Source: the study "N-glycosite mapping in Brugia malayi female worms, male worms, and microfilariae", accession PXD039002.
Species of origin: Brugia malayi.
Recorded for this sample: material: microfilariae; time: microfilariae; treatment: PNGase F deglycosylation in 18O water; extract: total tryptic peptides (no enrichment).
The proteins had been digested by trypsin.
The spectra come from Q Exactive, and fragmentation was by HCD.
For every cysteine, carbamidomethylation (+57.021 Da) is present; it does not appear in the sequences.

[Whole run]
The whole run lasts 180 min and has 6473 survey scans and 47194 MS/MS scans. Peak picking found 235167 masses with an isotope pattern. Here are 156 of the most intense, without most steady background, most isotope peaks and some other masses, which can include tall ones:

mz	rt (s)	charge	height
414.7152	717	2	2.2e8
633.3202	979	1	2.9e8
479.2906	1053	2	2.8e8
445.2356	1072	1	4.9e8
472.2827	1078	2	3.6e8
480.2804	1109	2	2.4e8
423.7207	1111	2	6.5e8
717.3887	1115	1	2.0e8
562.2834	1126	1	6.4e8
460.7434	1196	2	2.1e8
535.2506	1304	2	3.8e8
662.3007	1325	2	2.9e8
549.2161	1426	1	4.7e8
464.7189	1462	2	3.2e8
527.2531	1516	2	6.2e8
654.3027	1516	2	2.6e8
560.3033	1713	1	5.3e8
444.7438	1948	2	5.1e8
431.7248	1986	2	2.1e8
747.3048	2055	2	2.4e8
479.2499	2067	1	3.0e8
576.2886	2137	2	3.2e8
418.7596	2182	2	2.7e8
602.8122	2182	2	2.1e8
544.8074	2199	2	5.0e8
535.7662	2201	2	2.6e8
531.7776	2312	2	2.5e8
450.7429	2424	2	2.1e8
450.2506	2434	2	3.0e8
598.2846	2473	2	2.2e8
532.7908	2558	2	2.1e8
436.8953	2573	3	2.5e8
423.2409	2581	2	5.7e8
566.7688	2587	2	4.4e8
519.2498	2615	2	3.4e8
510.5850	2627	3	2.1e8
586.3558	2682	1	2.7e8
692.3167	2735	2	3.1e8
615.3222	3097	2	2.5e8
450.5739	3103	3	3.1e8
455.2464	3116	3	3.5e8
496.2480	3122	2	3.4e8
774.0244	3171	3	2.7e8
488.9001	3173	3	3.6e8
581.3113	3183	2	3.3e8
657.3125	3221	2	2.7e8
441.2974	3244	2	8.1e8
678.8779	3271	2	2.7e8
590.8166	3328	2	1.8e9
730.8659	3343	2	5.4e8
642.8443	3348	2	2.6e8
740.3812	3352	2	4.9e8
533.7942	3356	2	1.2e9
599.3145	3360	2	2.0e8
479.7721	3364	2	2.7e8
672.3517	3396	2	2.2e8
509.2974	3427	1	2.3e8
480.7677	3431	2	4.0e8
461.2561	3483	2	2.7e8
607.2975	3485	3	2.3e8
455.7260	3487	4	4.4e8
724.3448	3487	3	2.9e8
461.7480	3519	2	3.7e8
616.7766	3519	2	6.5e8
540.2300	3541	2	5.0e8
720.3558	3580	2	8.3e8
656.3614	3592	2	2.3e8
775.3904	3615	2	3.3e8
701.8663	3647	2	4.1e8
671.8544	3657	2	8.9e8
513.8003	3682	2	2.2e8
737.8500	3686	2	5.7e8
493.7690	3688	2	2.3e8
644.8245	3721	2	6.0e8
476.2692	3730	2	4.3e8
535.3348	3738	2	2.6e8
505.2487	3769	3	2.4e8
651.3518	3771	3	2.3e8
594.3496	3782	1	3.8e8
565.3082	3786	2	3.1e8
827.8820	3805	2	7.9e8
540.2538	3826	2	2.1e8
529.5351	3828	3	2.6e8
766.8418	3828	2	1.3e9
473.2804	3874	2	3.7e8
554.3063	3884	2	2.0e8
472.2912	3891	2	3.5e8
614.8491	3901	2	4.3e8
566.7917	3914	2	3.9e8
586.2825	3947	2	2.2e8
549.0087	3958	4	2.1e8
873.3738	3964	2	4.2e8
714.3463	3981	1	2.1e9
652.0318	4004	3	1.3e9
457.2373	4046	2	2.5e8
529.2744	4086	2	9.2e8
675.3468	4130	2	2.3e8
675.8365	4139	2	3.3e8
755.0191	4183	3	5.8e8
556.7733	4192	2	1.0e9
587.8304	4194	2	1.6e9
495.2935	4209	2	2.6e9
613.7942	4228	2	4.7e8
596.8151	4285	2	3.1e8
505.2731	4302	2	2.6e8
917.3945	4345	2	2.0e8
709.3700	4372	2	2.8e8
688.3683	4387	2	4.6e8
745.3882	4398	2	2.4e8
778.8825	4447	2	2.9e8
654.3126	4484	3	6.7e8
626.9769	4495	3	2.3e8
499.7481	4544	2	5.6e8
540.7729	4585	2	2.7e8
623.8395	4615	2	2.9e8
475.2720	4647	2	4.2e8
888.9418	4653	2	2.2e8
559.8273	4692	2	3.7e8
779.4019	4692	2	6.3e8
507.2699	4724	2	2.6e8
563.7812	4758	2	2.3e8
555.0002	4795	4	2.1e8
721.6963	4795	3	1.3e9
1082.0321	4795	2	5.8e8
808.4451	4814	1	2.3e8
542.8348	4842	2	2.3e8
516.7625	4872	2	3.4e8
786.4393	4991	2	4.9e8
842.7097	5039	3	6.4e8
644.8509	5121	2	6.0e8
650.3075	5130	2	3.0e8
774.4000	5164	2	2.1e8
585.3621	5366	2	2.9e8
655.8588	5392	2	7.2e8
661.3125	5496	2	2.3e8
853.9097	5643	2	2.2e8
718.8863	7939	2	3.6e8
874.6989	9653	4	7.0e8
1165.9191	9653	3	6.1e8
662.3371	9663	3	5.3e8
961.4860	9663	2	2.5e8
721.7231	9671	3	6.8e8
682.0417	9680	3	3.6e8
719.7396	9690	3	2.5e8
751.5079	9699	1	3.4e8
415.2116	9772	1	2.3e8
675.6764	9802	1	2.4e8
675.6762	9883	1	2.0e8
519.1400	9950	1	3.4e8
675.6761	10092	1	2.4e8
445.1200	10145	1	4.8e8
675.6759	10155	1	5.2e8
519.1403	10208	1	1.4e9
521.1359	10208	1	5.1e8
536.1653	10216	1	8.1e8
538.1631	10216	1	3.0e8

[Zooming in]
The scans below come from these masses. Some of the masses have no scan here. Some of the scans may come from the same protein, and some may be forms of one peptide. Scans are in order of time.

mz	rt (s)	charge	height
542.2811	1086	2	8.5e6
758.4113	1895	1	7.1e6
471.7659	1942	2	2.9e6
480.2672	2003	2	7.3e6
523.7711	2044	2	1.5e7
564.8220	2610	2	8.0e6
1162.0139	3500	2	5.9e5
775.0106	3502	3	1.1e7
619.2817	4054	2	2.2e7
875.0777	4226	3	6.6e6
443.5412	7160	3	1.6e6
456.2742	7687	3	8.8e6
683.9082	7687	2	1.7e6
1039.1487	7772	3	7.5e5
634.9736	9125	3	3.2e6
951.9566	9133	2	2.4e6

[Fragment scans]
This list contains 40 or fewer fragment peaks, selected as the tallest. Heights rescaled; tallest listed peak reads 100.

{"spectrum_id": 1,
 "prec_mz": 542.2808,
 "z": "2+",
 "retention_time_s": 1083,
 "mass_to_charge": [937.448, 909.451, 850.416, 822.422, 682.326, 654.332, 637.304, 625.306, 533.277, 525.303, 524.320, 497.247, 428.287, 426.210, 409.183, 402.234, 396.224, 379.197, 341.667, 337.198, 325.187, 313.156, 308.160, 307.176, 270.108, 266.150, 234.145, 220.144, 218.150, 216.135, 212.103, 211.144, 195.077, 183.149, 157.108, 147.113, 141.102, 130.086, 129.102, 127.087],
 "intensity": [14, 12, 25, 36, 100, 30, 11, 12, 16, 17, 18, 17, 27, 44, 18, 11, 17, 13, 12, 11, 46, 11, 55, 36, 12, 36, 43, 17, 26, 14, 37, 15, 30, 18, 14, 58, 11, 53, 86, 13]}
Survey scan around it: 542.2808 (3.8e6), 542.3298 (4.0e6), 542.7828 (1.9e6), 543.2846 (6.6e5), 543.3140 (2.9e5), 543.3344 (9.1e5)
Interpretation: RPGDAAGGPASK - high
Fragment annotation:
129.102: y(1)-H2O
130.086: y(1)-NH3
147.113: y(1)
212.103: internal-GGP
216.135: y(2)-H2O
234.145: y(2)
270.108: internal-PGD
313.156: b(7)++
341.667: b(8)++
402.234: y(4)
409.183: b(4)-NH3
426.210: b(4)
497.247: b(5)
533.277: prec-H2O++
625.306: b(7)
654.332: a(8)
682.326: b(8)
822.422: a(10)
850.416: b(10)
909.451: y(11)-H2O
937.448: b(11)

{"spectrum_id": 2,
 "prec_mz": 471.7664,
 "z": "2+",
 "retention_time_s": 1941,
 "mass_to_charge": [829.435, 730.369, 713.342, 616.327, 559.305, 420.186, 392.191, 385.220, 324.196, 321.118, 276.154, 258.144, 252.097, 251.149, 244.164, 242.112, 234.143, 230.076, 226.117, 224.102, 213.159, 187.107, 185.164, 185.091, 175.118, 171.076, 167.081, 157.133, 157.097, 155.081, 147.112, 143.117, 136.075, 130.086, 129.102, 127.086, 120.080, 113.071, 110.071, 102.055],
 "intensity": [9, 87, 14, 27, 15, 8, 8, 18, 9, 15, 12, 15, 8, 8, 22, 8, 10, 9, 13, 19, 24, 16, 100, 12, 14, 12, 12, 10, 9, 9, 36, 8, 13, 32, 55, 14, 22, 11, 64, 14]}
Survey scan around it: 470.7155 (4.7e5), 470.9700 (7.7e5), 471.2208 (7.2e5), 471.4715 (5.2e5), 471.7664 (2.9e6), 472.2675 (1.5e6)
Interpretation: LVNGPSVEK - high
Fragment annotation:
102.055: Imm-E
127.086: internal-GP-CO
129.102: y(1)-H2O
130.086: y(1)-NH3
147.112: y(1)
155.081: internal-GP
157.097: internal-PS-CO
167.081: internal-PS-H2O
185.091: internal-PS
185.164: a(2)
187.107: internal-SV
213.159: b(2)
224.102: internal-GPS-H2O
242.112: internal-GPS
258.144: y(2)-H2O
276.154: y(2)
559.305: y(5)
616.327: y(6)
713.342: y(7)-NH3
730.369: y(7)
829.435: y(8)

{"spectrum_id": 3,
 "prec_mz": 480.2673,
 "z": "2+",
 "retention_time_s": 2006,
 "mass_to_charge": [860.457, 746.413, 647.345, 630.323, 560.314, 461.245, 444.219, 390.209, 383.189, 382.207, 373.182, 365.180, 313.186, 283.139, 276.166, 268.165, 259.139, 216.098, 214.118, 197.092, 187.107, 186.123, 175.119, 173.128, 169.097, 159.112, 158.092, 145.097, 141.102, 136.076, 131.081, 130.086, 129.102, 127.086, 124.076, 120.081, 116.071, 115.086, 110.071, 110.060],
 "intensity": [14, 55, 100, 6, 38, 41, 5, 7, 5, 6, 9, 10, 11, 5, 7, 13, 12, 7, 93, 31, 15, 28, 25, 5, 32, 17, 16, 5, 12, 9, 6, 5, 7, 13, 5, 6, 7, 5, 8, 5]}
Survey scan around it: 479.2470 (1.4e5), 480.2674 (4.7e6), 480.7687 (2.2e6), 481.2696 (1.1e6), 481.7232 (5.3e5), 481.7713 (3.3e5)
Interpretation: VNVSVANTR - high
Fragment annotation:
158.092: y(1)-NH3
159.112: internal-VS-CO
169.097: internal-VS-H2O
175.119: y(1)
186.123: a(2)
187.107: internal-VS
197.092: b(2)-NH3
214.118: b(2)
216.098: internal-NT
259.139: y(2)-NH3
276.166: y(2)
313.186: b(3)
373.182: y(3)-NH3
382.207: b(4)-H2O
383.189: b(4)-NH3
390.209: y(3)
444.219: y(4)-NH3
461.245: y(4)
560.314: y(5)
630.323: y(6)-NH3
647.345: y(6)
746.413: y(7)
860.457: y(8)

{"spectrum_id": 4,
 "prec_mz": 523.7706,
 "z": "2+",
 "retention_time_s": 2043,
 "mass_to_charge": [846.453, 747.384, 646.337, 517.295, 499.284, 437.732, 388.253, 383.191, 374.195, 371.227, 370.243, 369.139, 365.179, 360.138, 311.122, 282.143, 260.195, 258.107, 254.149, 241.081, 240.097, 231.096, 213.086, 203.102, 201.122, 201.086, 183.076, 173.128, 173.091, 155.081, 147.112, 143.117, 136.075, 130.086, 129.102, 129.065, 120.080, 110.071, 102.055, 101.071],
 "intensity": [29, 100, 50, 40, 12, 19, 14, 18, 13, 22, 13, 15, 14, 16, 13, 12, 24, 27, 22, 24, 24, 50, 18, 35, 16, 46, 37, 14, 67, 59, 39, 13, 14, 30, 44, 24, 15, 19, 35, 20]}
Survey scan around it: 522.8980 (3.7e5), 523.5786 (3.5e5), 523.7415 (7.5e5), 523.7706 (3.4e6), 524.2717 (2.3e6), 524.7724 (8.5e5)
Interpretation: EAVTEEQLK - high
Fragment annotation:
101.071: Imm-Q
102.055: a(1)
129.102: y(1)-H2O
130.086: y(1)-NH3
147.112: y(1)
173.091: a(2)
173.128: internal-VT-CO
183.076: b(2)-H2O
201.086: b(2)
201.122: internal-VT
203.102: internal-TE-CO
213.086: internal-TE-H2O
231.096: internal-TE
240.097: internal-EQ-H2O
258.107: internal-EQ
260.195: y(2)
282.143: b(3)-H2O
360.138: internal-TEE
370.243: y(3)-H2O
371.227: y(3)-NH3
374.195: y(6)++
383.191: b(4)-H2O
388.253: y(3)
499.284: y(4)-H2O
517.295: y(4)
646.337: y(5)
747.384: y(6)
846.453: y(7)

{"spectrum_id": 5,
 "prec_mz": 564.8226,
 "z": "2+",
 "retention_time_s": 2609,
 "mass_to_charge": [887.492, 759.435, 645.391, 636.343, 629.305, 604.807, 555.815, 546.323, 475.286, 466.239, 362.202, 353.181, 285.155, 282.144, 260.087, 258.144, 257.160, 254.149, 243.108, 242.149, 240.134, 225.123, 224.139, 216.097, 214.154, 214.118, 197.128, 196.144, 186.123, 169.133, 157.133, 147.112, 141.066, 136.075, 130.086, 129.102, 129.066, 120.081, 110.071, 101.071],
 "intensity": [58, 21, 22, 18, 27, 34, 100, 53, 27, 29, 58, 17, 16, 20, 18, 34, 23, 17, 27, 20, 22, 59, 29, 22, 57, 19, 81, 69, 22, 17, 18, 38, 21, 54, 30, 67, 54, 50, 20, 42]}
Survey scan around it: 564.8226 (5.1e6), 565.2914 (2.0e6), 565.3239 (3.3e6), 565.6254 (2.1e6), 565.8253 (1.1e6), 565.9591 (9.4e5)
Interpretation: QLGANVALSQK - high
Fragment annotation:
101.071: a(1)
129.066: internal-GA
129.102: y(1)-H2O
130.086: y(1)-NH3
147.112: y(1)
186.123: internal-NV-CO
214.118: internal-NV
214.154: a(2)
216.097: internal-SQ
224.139: b(2)-H2O
225.123: b(2)-NH3
242.149: b(2)
243.108: internal-GAN
257.160: y(2)-H2O
258.144: y(2)-NH3
282.144: b(3)-NH3
285.155: internal-ANV
353.181: b(4)-NH3
362.202: y(3)
466.239: b(5)-H2O
475.286: y(4)
546.323: y(5)
555.815: prec-H2O++
636.343: b(7)-H2O
645.391: y(6)
759.435: y(7)
887.492: y(9)

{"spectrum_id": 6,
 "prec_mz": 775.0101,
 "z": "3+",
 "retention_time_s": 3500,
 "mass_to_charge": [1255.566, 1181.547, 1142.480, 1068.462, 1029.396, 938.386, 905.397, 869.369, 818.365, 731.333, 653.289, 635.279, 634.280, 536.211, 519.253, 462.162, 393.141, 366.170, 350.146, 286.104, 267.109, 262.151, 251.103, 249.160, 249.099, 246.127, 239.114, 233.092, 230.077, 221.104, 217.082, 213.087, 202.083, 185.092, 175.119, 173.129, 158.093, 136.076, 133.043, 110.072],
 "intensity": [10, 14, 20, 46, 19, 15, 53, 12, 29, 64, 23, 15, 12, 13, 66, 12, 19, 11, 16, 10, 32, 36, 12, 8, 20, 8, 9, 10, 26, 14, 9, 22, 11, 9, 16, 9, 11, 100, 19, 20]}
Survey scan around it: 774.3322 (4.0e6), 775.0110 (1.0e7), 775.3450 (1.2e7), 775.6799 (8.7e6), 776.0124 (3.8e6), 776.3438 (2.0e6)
Interpretation: EHTEGVTDCIIYSSPDAGESR - high
Fragment annotation:
110.072: Imm-H
133.043: Imm-C(cam)
136.076: Imm-Y
158.093: y(1)-NH3
175.119: y(1)
185.092: internal-SP
213.087: internal-PD
217.082: internal-TD
233.092: internal-YS-H2O
239.114: a(2)
251.103: internal-YS
262.151: y(2)
267.109: b(2)
350.146: b(3)-H2O
366.170: y(7)++
519.253: y(5)
536.211: b(5)-H2O
634.280: y(6)
635.279: b(6)-H2O
653.289: b(6)
731.333: y(7)
818.365: y(8)
869.369: b(8)
905.397: y(9)
1029.396: b(9)
1068.462: y(10)
1142.480: b(10)
1181.547: y(11)
1255.566: b(11)

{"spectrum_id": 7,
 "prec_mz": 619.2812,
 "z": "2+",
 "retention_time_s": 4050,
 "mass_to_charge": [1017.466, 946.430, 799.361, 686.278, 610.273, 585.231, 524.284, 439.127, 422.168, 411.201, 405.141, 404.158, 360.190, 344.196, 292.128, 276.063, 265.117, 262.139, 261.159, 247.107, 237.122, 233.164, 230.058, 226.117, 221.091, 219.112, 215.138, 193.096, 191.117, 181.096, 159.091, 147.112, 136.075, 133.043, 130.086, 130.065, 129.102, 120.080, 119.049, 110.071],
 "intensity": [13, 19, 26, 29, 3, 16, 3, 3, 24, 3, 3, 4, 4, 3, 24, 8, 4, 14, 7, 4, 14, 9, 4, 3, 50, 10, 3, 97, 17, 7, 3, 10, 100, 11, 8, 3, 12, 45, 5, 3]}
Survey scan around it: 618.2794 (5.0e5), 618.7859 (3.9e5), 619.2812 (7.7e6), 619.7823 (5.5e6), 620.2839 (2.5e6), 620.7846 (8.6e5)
Interpretation: GYAFLTYCDK - high
Fragment annotation:
120.080: Imm-F
129.102: y(1)-H2O
130.086: y(1)-NH3
133.043: Imm-C(cam)
136.075: Imm-Y
147.112: y(1)
191.117: internal-AF-CO
193.096: a(2)
215.138: internal-LT
219.112: internal-AF
221.091: b(2)
233.164: internal-FL-CO
237.122: internal-TY-CO
247.107: internal-TY-H2O
261.159: internal-FL
262.139: y(2)
265.117: internal-TY
276.063: internal-CD
292.128: b(3)
404.158: y(3)-H2O
405.141: y(3)-NH3
422.168: y(3)
439.127: internal-YCD
585.231: y(4)
610.273: prec-H2O++
686.278: y(5)
799.361: y(6)
946.430: y(7)
1017.466: y(8)

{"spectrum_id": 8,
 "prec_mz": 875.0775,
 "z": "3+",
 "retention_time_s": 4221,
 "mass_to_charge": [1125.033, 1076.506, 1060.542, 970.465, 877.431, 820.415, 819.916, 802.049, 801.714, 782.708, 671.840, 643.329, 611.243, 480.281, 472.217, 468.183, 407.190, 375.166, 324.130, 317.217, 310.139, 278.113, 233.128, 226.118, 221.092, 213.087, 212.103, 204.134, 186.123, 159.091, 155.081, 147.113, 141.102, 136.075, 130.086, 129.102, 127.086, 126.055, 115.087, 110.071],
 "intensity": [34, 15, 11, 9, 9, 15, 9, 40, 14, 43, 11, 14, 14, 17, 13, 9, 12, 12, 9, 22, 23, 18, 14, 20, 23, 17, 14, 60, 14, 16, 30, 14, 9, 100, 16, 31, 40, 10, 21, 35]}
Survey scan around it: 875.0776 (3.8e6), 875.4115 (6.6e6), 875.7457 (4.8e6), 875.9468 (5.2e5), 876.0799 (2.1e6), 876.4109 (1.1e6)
Interpretation: YGGPPPDWDGPAAGPQGSGHEIYIGK - high
Fragment annotation:
110.071: Imm-H
127.086: internal-GP-CO
129.102: y(1)-H2O
130.086: y(1)-NH3
136.075: Imm-Y
147.113: y(1)
155.081: internal-GP
159.091: Imm-W
186.123: y(2)-H2O
204.134: y(2)
212.103: internal-GGP
213.087: internal-PD
221.092: b(2)
226.118: internal-PQ
278.113: b(3)
310.139: internal-PPD
317.217: y(3)
324.130: internal-GHE
375.166: b(4)
407.190: internal-PPPD
472.217: b(5)
480.281: y(4)
611.243: internal-PPDWD
643.329: y(12)++
671.840: y(13)++
782.708: y(23)+++
801.714: y(24)+++
819.916: y(17)++
820.415: y(17)++ iso1
877.431: y(18)++
970.465: y(19)++
1060.542: y(10)
1076.506: y(21)++
1125.033: y(22)++

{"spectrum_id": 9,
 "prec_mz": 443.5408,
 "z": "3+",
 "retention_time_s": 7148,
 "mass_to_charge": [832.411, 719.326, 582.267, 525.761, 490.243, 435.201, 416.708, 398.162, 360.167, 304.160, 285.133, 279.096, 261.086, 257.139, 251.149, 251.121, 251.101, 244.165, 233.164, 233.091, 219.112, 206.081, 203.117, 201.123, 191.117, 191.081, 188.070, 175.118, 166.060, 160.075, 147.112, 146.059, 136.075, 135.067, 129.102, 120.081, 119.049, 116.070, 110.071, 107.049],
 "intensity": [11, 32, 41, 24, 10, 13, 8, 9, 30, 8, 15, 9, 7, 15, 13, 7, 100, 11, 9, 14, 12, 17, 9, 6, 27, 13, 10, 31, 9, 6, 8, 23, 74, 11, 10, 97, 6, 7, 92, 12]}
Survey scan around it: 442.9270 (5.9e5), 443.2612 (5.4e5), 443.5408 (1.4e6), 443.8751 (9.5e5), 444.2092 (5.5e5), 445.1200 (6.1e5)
Interpretation: DYAFIHFMER - high
Fragment annotation:
110.071: Imm-H
120.081: Imm-F
136.075: Imm-Y
175.118: y(1)
191.117: internal-AF-CO
219.112: internal-AF
251.101: a(2)
251.149: internal-IH
257.139: internal-HF-CO
261.086: b(2)-H2O
279.096: b(2)
285.133: internal-HF
304.160: y(2)
360.167: y(5)++
416.708: y(6)++
435.201: y(3)
490.243: y(7)++
525.761: y(8)++
582.267: y(4)
719.326: y(5)
832.411: y(6)

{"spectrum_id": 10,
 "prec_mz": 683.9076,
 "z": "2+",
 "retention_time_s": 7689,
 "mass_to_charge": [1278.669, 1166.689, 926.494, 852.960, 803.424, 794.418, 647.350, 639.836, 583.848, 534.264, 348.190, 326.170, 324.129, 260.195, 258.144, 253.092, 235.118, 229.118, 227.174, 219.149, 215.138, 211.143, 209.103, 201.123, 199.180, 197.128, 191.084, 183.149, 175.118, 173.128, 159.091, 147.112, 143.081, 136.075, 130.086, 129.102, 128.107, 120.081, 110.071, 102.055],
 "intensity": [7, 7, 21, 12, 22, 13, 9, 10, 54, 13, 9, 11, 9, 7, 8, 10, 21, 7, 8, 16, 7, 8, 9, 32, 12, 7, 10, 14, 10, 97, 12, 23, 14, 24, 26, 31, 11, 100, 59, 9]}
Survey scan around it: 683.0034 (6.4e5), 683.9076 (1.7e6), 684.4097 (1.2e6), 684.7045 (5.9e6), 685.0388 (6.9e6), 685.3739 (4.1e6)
Interpretation: SLPLDHALFIIK - fairly high
Fragment annotation:
110.071: Imm-H
120.081: Imm-F
129.102: y(1)-H2O
130.086: y(1)-NH3
147.112: y(1)
173.128: a(2)
183.149: internal-LP-CO
199.180: internal-II-CO
201.123: b(2)
209.103: internal-HA
211.143: internal-LP
227.174: internal-II
229.118: internal-LD
253.092: internal-DH
260.195: y(2)
324.129: internal-DHA
326.170: internal-PLD
534.264: internal-PLDHA
583.848: y(10)++
647.350: internal-PLDHAL
1166.689: y(10)

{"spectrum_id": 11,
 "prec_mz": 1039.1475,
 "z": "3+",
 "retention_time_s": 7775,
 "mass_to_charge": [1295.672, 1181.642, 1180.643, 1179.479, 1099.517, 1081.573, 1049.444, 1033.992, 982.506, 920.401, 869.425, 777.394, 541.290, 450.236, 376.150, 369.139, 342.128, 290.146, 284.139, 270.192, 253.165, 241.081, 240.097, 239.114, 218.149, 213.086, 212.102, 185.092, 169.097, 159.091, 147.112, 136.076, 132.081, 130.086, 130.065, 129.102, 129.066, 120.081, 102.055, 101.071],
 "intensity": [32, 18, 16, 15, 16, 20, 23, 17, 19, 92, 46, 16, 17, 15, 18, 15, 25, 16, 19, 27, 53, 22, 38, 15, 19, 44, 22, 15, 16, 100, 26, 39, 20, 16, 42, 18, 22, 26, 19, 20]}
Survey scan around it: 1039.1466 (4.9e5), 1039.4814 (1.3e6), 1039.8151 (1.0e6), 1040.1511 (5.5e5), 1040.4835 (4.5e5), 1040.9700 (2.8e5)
Interpretation: LRPWNSDLVVDWAEQQEEPDEETMAK - fairly high
Fragment annotation:
101.071: Imm-Q
102.055: Imm-E
129.102: y(1)-H2O
130.086: y(1)-NH3
147.112: y(1)
159.091: Imm-W
185.092: internal-PD-CO
213.086: internal-PD
218.149: y(2)
253.165: b(2)-NH3
270.192: b(2)
284.139: internal-PW
290.146: y(5)++
342.128: internal-EPD
450.236: y(4)
541.290: b(9)++
869.425: b(7)
920.401: y(8)
982.506: b(8)
1033.992: b(17)++
1049.444: y(9)
1081.573: b(9)
1180.643: b(10)
1181.642: b(10) iso1
1295.672: b(11)

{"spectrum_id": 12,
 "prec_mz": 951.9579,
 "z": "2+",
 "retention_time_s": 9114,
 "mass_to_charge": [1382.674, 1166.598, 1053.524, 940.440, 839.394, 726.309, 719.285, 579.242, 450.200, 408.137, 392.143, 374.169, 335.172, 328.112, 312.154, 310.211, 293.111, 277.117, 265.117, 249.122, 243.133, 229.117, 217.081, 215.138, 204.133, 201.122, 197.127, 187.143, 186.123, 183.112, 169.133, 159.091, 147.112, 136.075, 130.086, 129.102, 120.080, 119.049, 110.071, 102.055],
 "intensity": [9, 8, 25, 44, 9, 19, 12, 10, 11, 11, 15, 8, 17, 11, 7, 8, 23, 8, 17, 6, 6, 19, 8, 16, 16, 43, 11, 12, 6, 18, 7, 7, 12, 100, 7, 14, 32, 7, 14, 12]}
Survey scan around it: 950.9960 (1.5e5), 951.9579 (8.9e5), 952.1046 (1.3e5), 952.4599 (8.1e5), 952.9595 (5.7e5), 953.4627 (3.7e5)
Interpretation: EVYEDTLITLFEDMGK - high
Fragment annotation:
102.055: a(1)
120.080: Imm-F
129.102: y(1)-H2O
130.086: y(1)-NH3
136.075: Imm-Y
147.112: y(1)
186.123: y(2)-H2O
187.143: internal-TL-CO
197.127: internal-TL-H2O
201.122: a(2)
204.133: y(2)
215.138: internal-TL
217.081: internal-DT
229.117: b(2)
249.122: internal-FE-CO
265.117: internal-YE-CO
277.117: internal-FE
293.111: internal-YE
335.172: y(3)
374.169: b(3)-H2O
392.143: internal-FED
408.137: internal-YED
450.200: y(4)
579.242: y(5)
719.285: b(6)-H2O
726.309: y(6)
839.394: y(7)
940.440: y(8)
1053.524: y(9)
1166.598: y(10)
1382.674: y(12)

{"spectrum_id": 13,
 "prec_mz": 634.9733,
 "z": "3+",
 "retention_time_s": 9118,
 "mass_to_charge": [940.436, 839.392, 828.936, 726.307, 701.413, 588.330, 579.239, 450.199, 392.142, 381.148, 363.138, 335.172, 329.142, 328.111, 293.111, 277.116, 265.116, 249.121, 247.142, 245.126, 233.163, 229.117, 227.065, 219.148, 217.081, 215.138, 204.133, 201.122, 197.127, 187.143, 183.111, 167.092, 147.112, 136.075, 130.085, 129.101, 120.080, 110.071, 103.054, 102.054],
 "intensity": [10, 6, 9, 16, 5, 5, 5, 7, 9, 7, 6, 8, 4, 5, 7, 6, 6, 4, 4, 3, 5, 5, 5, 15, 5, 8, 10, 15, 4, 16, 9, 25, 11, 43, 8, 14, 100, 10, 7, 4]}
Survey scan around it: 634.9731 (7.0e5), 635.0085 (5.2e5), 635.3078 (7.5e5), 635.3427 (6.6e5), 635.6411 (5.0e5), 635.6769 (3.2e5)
Same neutral mass as scan 12, at another charge and at about the same time. Recurring here: scan 12's y(1), y(2), y(3), y(4), y(5), y(6), y(7) and y(8).
Interpretation: EVYEDTLITLFEDMGK - high
Fragment annotation:
102.054: a(1)
120.080: Imm-F
129.101: y(1)-H2O
130.085: y(1)-NH3
136.075: Imm-Y
147.112: y(1)
187.143: internal-TL-CO
197.127: internal-TL-H2O
201.122: a(2)
204.133: y(2)
215.138: internal-TL
217.081: internal-DT
229.117: b(2)
249.121: internal-FE-CO
265.116: internal-YE-CO
277.116: internal-FE
293.111: internal-YE
335.172: y(3)
392.142: internal-FED
450.199: y(4)
579.239: y(5)
726.307: y(6)
839.392: y(7)
940.436: y(8)

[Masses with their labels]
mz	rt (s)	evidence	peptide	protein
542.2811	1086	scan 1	RPGDAAGGPASK	Bma-hrp-2
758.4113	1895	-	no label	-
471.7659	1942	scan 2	LVNGPSVEK	Bma-hrp-2
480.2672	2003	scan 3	VNVSVANTR	Bma-hrp-2
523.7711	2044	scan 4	EAVTEEQLK	Bma-hrp-2
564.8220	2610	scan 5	QLGANVALSQK	Bma-hrp-2
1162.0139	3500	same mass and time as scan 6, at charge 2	EHTEGVTDCIIYSSPDAGESR	Bma-hrp-2
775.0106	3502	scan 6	EHTEGVTDCIIYSSPDAGESR	Bma-hrp-2
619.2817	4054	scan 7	GYAFLTYCDK	Bma-hrp-2
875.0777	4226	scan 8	YGGPPPDWDGPAAGPQGSGHEIYIGK	Bma-hrp-2
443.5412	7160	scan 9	DYAFIHFMER	Bma-hrp-2
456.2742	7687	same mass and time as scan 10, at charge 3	SLPLDHALFIIK	Bma-hrp-2
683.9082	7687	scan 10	SLPLDHALFIIK	Bma-hrp-2
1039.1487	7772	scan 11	LRPWNSDLVVDWAEQQEEPDEETMAK	Bma-hrp-2
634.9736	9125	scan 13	EVYEDTLITLFEDMGK	Bma-hrp-2
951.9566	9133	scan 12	EVYEDTLITLFEDMGK	Bma-hrp-2

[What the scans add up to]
- Scans 1, 2, 3, 4, 5, 6, 7, 8, 9, 10, 11, 12 and 13: 12 peptides of BMA-HRP-2, isoform a (Bma-hrp-2, A0A0I9NB42). These scans cover residues 193-204, 234-253, 274-299, 303-318, 335-344, 367-375, 396-416, 444-469, 480-488, 505-514 and 681-692 of its 709 residues.